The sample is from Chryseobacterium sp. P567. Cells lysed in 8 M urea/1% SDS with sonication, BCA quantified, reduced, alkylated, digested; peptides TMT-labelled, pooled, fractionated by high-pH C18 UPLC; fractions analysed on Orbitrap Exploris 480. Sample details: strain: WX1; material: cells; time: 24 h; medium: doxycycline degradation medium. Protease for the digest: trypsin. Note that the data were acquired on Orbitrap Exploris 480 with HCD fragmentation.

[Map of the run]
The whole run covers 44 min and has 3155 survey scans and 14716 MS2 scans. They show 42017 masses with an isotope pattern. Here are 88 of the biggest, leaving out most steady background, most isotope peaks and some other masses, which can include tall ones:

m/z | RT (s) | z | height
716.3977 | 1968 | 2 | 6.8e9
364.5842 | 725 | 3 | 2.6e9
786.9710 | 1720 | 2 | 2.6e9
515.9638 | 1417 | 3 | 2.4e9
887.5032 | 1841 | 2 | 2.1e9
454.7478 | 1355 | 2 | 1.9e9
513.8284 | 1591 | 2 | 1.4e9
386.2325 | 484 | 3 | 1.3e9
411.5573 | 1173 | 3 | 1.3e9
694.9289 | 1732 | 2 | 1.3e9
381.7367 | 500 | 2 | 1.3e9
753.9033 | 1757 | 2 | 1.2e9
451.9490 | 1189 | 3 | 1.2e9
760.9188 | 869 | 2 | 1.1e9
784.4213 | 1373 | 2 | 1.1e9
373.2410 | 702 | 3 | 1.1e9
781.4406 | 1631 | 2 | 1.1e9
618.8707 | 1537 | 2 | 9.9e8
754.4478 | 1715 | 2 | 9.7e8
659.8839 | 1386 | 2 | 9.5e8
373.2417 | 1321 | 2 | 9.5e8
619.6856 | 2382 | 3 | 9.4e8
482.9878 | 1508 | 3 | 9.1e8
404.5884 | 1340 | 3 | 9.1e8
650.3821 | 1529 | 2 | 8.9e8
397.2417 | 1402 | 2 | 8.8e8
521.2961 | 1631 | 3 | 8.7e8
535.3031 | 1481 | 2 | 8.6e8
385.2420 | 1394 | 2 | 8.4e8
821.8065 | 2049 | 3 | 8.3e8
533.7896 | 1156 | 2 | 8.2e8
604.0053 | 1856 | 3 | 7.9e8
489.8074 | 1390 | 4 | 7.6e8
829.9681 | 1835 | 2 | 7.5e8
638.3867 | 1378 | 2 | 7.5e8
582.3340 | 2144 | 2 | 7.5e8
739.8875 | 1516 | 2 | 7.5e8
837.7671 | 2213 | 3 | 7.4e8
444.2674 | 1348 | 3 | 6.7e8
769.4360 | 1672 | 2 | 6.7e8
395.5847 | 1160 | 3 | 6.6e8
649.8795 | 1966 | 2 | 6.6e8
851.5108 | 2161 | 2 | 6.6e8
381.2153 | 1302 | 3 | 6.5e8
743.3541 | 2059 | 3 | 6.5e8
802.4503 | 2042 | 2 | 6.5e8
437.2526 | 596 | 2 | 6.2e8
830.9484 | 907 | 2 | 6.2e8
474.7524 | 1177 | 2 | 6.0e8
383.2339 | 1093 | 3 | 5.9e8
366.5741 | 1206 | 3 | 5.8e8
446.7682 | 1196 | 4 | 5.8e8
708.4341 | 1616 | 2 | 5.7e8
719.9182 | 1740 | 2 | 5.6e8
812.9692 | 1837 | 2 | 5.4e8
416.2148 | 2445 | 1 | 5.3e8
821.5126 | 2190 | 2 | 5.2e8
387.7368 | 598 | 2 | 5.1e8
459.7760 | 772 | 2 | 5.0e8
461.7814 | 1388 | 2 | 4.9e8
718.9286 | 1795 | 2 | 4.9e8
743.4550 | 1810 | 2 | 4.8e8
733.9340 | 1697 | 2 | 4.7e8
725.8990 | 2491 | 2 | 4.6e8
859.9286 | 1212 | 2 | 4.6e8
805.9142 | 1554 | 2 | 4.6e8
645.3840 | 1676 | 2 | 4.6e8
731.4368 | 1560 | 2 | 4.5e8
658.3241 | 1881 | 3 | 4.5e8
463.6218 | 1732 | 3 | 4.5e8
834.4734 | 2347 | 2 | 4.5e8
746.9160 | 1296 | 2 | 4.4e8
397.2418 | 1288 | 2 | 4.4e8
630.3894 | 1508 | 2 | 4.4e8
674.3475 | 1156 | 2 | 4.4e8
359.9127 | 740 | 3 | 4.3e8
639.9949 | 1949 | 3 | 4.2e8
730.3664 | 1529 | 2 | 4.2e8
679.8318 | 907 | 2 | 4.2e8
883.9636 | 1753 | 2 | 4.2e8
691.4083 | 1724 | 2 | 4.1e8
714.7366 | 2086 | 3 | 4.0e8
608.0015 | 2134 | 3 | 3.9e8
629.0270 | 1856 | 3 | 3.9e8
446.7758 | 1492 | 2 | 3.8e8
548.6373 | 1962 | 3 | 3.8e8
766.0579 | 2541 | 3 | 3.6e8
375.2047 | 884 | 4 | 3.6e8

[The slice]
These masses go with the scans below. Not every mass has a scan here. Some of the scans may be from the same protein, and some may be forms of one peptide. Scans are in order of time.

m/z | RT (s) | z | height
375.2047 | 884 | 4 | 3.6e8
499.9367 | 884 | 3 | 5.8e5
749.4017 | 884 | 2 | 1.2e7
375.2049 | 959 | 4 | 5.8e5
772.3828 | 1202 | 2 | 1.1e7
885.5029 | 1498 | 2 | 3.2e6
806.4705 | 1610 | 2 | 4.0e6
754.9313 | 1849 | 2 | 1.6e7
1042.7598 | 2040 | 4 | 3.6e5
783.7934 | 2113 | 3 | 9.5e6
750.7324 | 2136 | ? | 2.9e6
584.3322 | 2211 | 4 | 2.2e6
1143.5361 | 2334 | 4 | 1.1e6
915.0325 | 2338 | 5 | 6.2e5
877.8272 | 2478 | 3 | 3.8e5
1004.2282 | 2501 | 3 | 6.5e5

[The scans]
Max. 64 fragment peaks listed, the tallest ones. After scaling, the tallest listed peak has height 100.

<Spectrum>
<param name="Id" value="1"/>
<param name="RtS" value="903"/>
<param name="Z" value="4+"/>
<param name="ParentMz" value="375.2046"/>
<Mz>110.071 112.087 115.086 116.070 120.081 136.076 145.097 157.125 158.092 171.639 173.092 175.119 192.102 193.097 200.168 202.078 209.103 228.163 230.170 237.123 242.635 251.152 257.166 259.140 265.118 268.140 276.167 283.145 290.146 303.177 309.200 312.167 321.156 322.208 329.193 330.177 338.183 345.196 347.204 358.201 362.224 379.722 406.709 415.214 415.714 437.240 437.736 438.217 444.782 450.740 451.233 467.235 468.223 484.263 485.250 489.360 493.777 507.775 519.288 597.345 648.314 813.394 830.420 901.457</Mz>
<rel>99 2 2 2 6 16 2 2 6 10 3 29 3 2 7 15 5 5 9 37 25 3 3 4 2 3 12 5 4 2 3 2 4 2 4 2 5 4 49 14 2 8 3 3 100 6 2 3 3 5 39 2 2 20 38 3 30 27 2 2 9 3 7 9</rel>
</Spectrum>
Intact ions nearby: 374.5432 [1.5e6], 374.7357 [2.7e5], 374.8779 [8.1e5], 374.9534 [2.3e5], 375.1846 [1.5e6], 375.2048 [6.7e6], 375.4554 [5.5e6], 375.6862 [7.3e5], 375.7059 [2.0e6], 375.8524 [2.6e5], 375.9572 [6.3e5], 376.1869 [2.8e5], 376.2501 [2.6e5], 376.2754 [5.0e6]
Ion assignments:
y1 +R 175.12
y2 +T 276.17
y3 +A 347.20
y4 +H 484.26
y4²⁺ 242.64
y5 +L 597.35
b1 +[+229.1629]-D 345.20
b2²⁺ +R 251.15
b4²⁺ +VD 358.20
b5 +D 830.42
b5²⁺ 415.71
b6 +A 901.46
b6²⁺ 451.23
b7²⁺ +L 507.78
y1-NH3 158.09
y2-NH3 259.14
y3-H2O 329.19
y3-NH3 330.18
y4-NH3 467.24
b5-NH3 813.39
b5-H2O²⁺ 406.71
internal-AT-CO 145.10
internal-AT 173.09
internal-HA 209.10
imm. H 110.07
imm. R-NH3 112.09
tag ion 230.17
Putative peptide: [+229.1629]-DRVDDALHATR 99%

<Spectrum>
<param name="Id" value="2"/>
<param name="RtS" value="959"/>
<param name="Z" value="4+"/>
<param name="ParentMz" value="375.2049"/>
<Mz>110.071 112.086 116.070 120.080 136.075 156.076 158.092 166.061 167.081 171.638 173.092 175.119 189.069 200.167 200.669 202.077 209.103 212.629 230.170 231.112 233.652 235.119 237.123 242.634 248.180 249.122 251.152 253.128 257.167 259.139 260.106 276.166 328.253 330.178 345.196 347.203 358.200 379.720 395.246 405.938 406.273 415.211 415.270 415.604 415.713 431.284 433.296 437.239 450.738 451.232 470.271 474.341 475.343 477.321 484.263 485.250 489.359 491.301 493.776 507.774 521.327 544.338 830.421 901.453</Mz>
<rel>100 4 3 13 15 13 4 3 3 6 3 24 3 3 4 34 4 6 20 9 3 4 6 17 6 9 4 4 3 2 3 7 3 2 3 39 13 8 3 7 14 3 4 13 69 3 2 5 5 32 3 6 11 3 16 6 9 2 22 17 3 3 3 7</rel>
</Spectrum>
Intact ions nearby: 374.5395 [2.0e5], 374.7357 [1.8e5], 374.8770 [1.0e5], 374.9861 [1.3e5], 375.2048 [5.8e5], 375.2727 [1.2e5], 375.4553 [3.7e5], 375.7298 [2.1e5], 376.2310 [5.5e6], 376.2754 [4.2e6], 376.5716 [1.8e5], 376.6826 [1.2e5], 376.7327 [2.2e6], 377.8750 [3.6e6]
Same precursor as scan 1. Recurring here: that scan's b6, b6²⁺, b7²⁺, y1, y2, y3, y4 and y4²⁺.
Ion assignments:
y1 +R 175.12
y2 +T 276.17
y3 +A 347.20
y4 +H 484.26
y4²⁺ 242.63
b1 +[+229.1629]-D 345.20
b2²⁺ +R 251.15
b4²⁺ +VD 358.20
b5 +D 830.42
b5²⁺ 415.71
b6 +A 901.45
b6²⁺ 451.23
b7²⁺ +L 507.77
y1-NH3 158.09
y2-NH3 259.14
y3-NH3 330.18
internal-AT 173.09
internal-HA 209.10
imm. H 110.07
imm. R-NH3 112.09
tag ion 230.17
Putative peptide: [+229.1629]-DRVDDALHATR 99%

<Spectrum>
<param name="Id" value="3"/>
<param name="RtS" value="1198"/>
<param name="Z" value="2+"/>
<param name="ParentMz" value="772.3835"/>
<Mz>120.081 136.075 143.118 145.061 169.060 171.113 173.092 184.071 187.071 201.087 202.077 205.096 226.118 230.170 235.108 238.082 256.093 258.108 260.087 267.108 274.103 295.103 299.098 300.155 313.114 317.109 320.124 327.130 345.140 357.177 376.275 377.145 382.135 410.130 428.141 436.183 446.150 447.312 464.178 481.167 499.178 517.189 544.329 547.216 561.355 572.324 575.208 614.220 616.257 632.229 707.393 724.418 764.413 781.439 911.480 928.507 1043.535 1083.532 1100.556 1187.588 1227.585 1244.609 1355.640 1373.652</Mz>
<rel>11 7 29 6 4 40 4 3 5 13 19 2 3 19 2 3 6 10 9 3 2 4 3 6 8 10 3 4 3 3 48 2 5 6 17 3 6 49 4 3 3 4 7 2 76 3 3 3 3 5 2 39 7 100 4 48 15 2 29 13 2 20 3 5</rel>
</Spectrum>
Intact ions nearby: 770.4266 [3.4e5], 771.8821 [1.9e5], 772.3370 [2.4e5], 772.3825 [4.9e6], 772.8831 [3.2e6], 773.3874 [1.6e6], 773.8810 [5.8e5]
Ion assignments:
y1 +K[+229.1629] 376.28
y2 +A 447.31
y3 +N 561.36
y4 +Y 724.42
y5 +G 781.44
y6 +F 928.51
y7 +D 1043.54
y8 +G 1100.56
y9 +S 1187.59
y10 +G 1244.61
y11 +E 1373.65
b2 +VA 171.11
b3 +E 300.16
b4 +G 357.18
b7 +SGD 616.26
y3-NH3 544.33
y4-NH3 707.39
y5-NH3 764.41
y6-NH3 911.48
y8-NH3 1083.53
y10-NH3 1227.59
y11-H2O 1355.64
a2 143.12
internal-GS 145.06
internal-EG-H2O 169.06
internal-AE-CO 173.09
internal-EG 187.07
internal-AE 201.09
internal-FG 205.10
internal-EGS-H2O 256.09
internal-AEG 258.11
internal-SGD 260.09
internal-EGS 274.10
internal-GSGD 317.11
internal-GDF 320.12
internal-AEGS 345.14
internal-GDFG 377.15
imm. F 120.08
imm. Y 136.08
tag ion 230.17
Putative peptide: VAEGSGDFGYNAK[+229.1629] 99%

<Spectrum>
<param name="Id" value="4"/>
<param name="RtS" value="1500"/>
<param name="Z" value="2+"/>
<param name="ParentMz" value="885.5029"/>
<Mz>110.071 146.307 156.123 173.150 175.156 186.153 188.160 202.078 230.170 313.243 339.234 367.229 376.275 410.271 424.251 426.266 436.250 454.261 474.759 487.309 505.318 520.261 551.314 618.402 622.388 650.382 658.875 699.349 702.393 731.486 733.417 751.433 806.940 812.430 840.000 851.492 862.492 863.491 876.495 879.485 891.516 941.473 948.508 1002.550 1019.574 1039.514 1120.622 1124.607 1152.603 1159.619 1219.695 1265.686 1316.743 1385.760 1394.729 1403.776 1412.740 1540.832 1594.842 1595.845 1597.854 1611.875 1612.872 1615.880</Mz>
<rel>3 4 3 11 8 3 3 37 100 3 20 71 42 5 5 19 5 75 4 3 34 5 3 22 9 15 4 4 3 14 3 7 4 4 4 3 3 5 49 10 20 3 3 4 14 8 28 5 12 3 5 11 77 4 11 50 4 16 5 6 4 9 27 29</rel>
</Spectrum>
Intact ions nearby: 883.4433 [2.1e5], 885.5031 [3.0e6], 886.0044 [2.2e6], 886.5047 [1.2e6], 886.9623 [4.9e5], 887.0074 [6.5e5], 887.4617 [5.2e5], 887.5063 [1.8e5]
Ion assignments:
y1 +K[+229.1629] 376.28
y2 +E 505.32
y3 +I 618.40
y4 +L 731.49
y5 +C[+57.0215] 891.52
y6 +Q 1019.57
y7 +T 1120.62
y8 +V 1219.70
y9 +P 1316.74
y9²⁺ 658.88
y10 +S 1403.78
y10²⁺ 702.39
b1 +[+229.1629]-H 367.23
b2 +S 454.26
b3 +P 551.31
b4 +V 650.38
b5 +T 751.43
b6 +Q 879.49
b7 +C[+57.0215] 1039.51
b7²⁺ 520.26
b8 +L 1152.60
b9 +I 1265.69
b10 +E 1394.73
y2-H2O 487.31
y6-NH3 1002.55
y10-H2O 1385.76
b2-H2O 436.25
b5-H2O 733.42
a1 339.23
a2 426.27
a4 622.39
a6 851.49
a8 1124.61
parent-H2O²⁺ 876.50
internal-PVTQC[+57.0215]L 699.35
imm. H 110.07
tag ion 230.17
Putative peptide: [+229.1629]-HSPVTQC[+57.0215]LIEK[+229.1629] 99%

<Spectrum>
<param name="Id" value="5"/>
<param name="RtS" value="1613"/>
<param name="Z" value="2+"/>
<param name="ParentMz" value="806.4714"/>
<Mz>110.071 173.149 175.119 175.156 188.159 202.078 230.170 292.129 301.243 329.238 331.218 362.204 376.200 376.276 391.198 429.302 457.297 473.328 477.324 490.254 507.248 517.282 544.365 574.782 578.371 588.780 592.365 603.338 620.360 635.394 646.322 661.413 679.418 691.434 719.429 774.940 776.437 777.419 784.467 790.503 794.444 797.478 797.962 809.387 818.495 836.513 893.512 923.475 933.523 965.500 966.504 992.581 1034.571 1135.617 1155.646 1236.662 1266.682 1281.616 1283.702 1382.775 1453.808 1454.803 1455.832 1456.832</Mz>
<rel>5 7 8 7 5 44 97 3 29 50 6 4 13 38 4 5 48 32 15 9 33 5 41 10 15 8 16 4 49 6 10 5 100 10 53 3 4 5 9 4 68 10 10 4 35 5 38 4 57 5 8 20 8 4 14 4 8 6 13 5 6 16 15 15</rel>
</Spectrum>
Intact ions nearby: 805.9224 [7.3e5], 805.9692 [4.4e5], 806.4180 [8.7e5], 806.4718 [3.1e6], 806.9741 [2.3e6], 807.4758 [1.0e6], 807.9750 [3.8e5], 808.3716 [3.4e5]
Ion assignments:
y1 +K[+229.1629] 376.28
y2 +T 477.32
y3 +T 578.37
y4 +T 679.42
y5 +N[+0.9840] 794.44
y6 +V 893.51
y7 +V 992.58
y8 +Y 1155.65
y9 +Q 1283.70
b1 +[+229.1629]-V 329.24
b2 +Q 457.30
b3 +Y 620.36
b4 +V 719.43
b5 +V 818.50
b6 +N[+0.9840] 933.52
b7 +T 1034.57
b8 +T 1135.62
b9 +T 1236.66
y4-H2O 661.41
y5-H2O 776.44
y5-NH3 777.42
y9-NH3 1266.68
b3-NH3 603.34
a1 301.24
a2 429.30
a3 592.37
a4 691.43
a5 790.50
parent-NH3²⁺ 797.96
internal-QY 292.13
internal-QYV 391.20
tag ion 230.17
Putative peptide: [+229.1629]-VQYVVN[+0.9840]TTTK[+229.1629] 99%

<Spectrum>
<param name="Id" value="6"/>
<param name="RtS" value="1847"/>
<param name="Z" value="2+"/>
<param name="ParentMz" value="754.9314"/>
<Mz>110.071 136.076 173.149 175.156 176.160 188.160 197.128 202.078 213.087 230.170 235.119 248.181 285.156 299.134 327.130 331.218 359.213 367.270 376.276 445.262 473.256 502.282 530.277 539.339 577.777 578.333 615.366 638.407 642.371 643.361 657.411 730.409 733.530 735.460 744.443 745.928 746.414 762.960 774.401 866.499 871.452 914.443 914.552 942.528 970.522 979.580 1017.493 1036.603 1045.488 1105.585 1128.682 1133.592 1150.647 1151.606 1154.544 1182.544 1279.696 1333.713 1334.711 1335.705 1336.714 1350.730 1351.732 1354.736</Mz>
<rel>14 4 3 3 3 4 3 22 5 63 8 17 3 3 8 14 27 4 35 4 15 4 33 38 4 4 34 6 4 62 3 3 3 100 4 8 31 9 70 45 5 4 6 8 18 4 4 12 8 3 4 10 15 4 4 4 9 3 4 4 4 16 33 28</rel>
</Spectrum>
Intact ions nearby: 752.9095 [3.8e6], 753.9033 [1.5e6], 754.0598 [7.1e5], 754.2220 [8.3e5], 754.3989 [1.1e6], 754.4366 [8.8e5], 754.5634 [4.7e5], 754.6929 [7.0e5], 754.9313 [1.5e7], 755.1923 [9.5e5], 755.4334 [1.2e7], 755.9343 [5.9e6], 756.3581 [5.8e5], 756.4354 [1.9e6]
Ion assignments:
y1 +K[+229.1629] 376.28
y2 +Y 539.34
y3 +V 638.41
y4 +P 735.46
y5 +M 866.50
y6 +I 979.58
y7 +G 1036.60
y8 +N 1150.65
b1 +[+229.1629]-E 359.21
b2 +N 473.26
b3 +G 530.28
b4 +I 643.36
b5 +M 774.40
b6 +P 871.45
b7 +V 970.52
b8 +Y 1133.59
a1 331.22
a2 445.26
a3 502.28
a4 615.37
a7 942.53
a8 1105.59
parent-H2O²⁺ 745.93
parent-NH3²⁺ 746.41
internal-PV 197.13
internal-NGI 285.16
imm. Y 136.08
tag ion 230.17
Putative peptide: [+229.1629]-ENGIMPVYK[+229.1629] 99%

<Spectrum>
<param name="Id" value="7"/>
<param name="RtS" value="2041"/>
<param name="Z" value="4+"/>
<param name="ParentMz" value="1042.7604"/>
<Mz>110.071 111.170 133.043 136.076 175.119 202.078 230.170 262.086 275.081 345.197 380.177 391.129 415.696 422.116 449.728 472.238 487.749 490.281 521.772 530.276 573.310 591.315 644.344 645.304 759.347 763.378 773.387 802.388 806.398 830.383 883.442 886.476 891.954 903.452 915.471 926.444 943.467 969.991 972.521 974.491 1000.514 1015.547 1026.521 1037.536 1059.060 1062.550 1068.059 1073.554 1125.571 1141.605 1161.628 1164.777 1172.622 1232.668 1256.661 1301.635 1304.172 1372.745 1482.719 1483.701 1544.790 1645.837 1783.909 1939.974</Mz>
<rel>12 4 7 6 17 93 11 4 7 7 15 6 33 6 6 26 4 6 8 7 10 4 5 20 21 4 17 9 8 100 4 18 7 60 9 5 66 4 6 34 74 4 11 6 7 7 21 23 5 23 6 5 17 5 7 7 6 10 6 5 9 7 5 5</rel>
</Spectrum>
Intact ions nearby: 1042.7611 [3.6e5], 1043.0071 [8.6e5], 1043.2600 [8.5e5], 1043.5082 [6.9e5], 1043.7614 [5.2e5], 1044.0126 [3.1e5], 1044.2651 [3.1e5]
Ion assignments:
y1 +R 175.12
y5 591.32
y7 +SQ 806.40
y8 +P 903.45
y9 +A 974.49
y9²⁺ 487.75
y10 +V 1073.55
y11 +V 1172.62
y13 +SI 1372.75
y15 +GD 1544.79
y16 +T 1645.84
y17²⁺ +H 891.95
y19²⁺ +GV 969.99
y21²⁺ +PV 1068.06
y22²⁺ +D 1125.57
b1 +[+229.1629]-D 345.20
b3 +AN 530.28
b4 +D 645.30
b5 +N 759.35
b6 +A 830.38
b7 +I 943.47
b9 +VV 1141.61
b10 +C[+57.0215] 1301.64
y17-NH3²⁺ 883.44
y21-H2O²⁺ 1059.06
b7-NH3 926.44
a6 802.39
a7 915.47
internal-NM[+15.9949] 262.09
internal-C[+57.0215]N 275.08
internal-NM[+15.9949]E 391.13
internal-C[+57.0215]NM[+15.9949] 422.12
imm. H 110.07
imm. C(cam) 133.04
tag ion 230.17
Putative peptide: [+229.1629]-DANDNAIVVC[+57.0215]NM[+15.9949]ENIDPVGVHTGDSIVVAPSQTLSDR 99%

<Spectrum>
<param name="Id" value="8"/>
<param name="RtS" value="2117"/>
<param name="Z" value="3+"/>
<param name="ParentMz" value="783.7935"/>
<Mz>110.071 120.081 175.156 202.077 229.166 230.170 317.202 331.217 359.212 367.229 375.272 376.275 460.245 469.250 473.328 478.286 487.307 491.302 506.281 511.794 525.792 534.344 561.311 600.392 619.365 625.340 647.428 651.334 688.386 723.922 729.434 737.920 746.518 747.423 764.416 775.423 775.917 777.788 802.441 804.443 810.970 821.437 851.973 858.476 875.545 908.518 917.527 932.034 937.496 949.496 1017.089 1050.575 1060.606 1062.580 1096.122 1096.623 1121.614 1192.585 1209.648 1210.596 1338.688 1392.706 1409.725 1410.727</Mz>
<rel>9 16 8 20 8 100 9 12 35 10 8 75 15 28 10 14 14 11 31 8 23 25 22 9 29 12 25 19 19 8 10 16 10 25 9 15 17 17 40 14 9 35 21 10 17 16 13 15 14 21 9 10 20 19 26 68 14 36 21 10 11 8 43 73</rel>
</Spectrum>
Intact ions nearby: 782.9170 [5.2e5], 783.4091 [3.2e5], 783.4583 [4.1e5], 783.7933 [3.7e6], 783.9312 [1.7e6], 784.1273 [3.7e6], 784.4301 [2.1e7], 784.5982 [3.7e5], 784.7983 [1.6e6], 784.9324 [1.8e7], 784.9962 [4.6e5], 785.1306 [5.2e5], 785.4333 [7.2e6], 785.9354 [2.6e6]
Ion assignments:
y1 +K[+229.1629] 376.28
y3 +GT 534.34
y4 +L 647.43
y6 +EV 875.55
y10²⁺ 810.97
y12²⁺ +LE 932.03
y14²⁺ +GI 1017.09
b1 +[+229.1629]-S 317.20
b3 +GI 487.31
b4 +L 600.39
b5 +E 729.43
b6 +E 858.48
b8²⁺ +C[+57.0215]K[+229.1629] 688.39
b9²⁺ +V 737.92
b10²⁺ +E 802.44
b11²⁺ +V 851.97
b12²⁺ +L 908.52
parent-H2O³⁺ 777.79
tag ion 230.17
Putative peptide: [+229.1629]-SGILEEC[+57.0215]K[+229.1629]VEVLGTK[+229.1629] 99%

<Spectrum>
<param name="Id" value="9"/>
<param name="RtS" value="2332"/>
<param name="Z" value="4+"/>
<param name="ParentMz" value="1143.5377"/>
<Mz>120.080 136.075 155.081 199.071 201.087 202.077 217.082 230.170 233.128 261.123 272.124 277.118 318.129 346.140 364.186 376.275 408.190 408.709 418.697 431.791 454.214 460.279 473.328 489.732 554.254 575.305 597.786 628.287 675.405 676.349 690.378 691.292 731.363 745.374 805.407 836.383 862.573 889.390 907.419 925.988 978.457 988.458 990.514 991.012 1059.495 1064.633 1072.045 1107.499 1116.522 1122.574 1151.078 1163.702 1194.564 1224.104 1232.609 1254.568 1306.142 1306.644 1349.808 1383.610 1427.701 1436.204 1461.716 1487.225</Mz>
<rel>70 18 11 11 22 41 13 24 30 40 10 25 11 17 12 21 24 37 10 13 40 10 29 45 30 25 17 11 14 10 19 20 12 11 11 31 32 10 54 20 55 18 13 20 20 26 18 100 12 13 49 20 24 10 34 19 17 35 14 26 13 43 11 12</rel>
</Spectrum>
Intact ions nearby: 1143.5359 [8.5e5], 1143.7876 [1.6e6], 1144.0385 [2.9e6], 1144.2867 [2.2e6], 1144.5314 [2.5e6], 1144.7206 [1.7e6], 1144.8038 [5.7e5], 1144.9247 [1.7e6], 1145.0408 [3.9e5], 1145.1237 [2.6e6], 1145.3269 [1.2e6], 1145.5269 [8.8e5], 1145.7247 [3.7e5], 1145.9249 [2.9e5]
Ion assignments:
y1 +K[+229.1629] 376.28
y3 +K[+229.1629]E 862.57
y3²⁺ 431.79
y5 +SD 1064.63
y6 +V 1163.70
y8 +SV 1349.81
y8²⁺ 675.41
y12²⁺ 925.99
y13²⁺ +E 990.51
y14²⁺ +Y 1072.05
y15²⁺ +T 1122.57
y16²⁺ +G 1151.08
y17²⁺ +Y 1232.61
y18²⁺ +F 1306.14
y20²⁺ +PY 1436.20
b2 +[+229.1629]-MV 460.28
b3 +D 575.31
b4 +T 676.35
b5 +C[+57.0215] 836.38
b6 +A 907.42
b7 +A 978.46
b8 +E 1107.50
b9 +F 1254.57
b10 +E 1383.61
y17-NH3²⁺ 1224.10
internal-DT-H2O 199.07
internal-AE 201.09
internal-DT 217.08
internal-PY-CO 233.13
internal-PY 261.12
internal-AAE 272.12
internal-EF 277.12
internal-SET 318.13
internal-PYF 408.19
imm. F 120.08
imm. Y 136.08
tag ion 230.17
y13²⁺ M+1 991.01
y18²⁺ M+1 1306.64
Putative peptide: [+229.1629]-MVDTC[+57.0215]AAEFESETPYFYGTYEEENESVVSDK[+229.1629]EK[+229.1629] 99%

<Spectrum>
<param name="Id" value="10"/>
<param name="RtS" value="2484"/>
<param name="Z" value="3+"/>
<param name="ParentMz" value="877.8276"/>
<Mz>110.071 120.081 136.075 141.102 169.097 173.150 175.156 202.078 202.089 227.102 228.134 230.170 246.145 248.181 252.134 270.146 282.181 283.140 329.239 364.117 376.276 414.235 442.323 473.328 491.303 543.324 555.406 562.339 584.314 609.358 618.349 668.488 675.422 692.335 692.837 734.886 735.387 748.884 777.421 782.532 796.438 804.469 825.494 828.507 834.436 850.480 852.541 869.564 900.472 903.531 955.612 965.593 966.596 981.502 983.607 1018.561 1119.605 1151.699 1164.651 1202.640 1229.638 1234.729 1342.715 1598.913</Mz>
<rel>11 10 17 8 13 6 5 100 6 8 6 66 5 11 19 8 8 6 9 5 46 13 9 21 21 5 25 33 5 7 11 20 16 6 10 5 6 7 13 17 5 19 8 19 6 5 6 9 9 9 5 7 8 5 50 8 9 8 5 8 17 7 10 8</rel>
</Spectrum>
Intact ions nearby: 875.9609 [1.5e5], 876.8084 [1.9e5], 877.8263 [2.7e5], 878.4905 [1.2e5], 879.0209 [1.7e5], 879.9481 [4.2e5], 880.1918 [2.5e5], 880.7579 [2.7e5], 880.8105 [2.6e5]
Ion assignments:
y1 +K[+229.1629] 376.28
y2 +D 491.30
y3 +A 562.34
y4 +I 675.42
y5 +E 804.47
y6 +V 903.53
y7 +D 1018.56
y8 +T 1119.61
b1 +[+229.1629]-V 329.24
b2 +I 442.32
b3 +L 555.41
b4 +I 668.49
b5 +N 782.53
b6 +S 869.56
b7 +N 983.61
b9 +PA 1151.70
y9-CH4SO 1202.64
b6-NH3 852.54
b7-H2O 965.59
b10-H2O 1234.73
a7 955.61
internal-PAT-H2O 252.13
internal-PAT 270.15
internal-NPA 283.14
internal-M[+15.9949]TD 364.12
tag ion 230.17
b7-H2O M+1 966.60
Putative peptide: [+229.1629]-VILINSNPATIM[+15.9949]TDVEIADK[+229.1629] 99%

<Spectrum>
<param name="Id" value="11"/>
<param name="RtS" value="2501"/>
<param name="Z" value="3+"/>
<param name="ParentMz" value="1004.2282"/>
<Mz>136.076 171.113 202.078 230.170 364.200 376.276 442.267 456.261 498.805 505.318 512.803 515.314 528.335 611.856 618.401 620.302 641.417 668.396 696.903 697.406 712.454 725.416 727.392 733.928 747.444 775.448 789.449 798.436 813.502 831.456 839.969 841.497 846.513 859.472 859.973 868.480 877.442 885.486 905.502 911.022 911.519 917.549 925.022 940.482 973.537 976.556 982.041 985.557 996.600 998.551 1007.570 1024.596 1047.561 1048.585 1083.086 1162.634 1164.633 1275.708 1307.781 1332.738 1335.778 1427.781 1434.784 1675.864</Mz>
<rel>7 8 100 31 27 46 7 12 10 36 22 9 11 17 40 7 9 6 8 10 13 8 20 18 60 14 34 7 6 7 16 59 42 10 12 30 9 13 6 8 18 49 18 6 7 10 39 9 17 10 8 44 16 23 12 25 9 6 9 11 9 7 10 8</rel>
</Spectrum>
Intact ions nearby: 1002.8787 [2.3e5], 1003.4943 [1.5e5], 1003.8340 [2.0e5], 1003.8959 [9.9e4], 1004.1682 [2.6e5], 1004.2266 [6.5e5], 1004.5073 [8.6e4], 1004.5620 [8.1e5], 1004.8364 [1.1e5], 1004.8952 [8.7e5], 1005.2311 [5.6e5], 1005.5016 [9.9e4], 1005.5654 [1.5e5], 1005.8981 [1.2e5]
Ion assignments:
y1 +K[+229.1629] 376.28
y2 +E 505.32
y3 +L 618.40
y4 +E 747.44
y5 +V 846.51
y6 +A 917.55
y7 +M 1048.59
y8 +N 1162.63
y9 +L 1275.71
y10 +G 1332.74
b2 +[+229.1629]-ER 515.31
b4 +PD 727.39
b4²⁺ 364.20
b5 +A 798.44
b6 +L 911.52
b6²⁺ 456.26
b7 +L 1024.60
b7²⁺ 512.80
b9²⁺ +PT 611.86
b10 +L 1335.78
b10²⁺ 668.40
b11²⁺ +G 696.90
b12²⁺ +G 725.42
b13²⁺ +Q 789.45
b14²⁺ +T 839.97
b15²⁺ +G 868.48
b16²⁺ +L 925.02
b17²⁺ +N 982.04
b18²⁺ +M 1047.56
b19²⁺ +A 1083.09
b7-NH3 1007.57
b14-NH3²⁺ 831.46
b15-H2O²⁺ 859.47
b15-NH3²⁺ 859.97
b17-NH3²⁺ 973.54
a7 996.60
a10 1307.78
parent-NH3³⁺ 998.55
internal-LG 171.11
tag ion 230.17
b11²⁺ M+1 697.41
Putative peptide: [+229.1629]-ERPDALLPTLGGQTGLNMAVELEK[+229.1629] 99%

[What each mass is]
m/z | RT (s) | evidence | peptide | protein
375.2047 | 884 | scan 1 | [+229.1629]-DRVDDALHATR | groL
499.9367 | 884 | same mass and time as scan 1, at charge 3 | [+229.1629]-DRVDDALHATR | groL
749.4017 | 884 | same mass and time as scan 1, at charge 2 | [+229.1629]-DRVDDALHATR | groL
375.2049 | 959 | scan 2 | [+229.1629]-DRVDDALHATR | groL
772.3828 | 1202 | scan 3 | VAEGSGDFGYNAK[+229.1629] | groL
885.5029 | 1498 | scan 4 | [+229.1629]-HSPVTQC[+57.0215]LIEK[+229.1629] | carB
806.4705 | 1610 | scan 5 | [+229.1629]-VQYVVN[+0.9840]TTTK[+229.1629] | carB
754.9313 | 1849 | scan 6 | [+229.1629]-ENGIMPVYK[+229.1629] | carB
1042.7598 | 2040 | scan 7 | [+229.1629]-DANDNAIVVC[+57.0215]NM[+15.9949]ENIDPVGVHTGDSIVVAPSQTLSDR | carB
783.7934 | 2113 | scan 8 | [+229.1629]-SGILEEC[+57.0215]K[+229.1629]VEVLGTK[+229.1629] | carB
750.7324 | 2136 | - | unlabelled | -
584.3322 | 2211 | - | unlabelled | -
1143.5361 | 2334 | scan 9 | [+229.1629]-MVDTC[+57.0215]AAEFESETPYFYGTYEEENESVVSDK[+229.1629]EK[+229.1629] | carB
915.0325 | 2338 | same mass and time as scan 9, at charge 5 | [+229.1629]-MVDTC[+57.0215]AAEFESETPYFYGTYEEENESVVSDK[+229.1629]EK[+229.1629] | carB
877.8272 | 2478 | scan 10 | [+229.1629]-VILINSNPATIM[+15.9949]TDVEIADK[+229.1629] | carB
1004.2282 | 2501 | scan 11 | [+229.1629]-ERPDALLPTLGGQTGLNMAVELEK[+229.1629] | carB

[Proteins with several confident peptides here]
- Scans 1, 2 and 3: 2 peptides of Chaperonin GroEL (groL, A0A411DKB4, Chryseobacterium indologenes). These scans cover residues 394-404 and 469-481 of its 541 residues.
- Scans 4, 5, 6, 7, 8, 9, 10 and 11: 8 peptides of Carbamoyl phosphate synthase large chain (carB, A0A411DKQ7, Chryseobacterium indologenes). These scans cover residues 43-62, 80-118, 197-207, 222-258, 513-554 and 1004-1013 of its 1059 residues.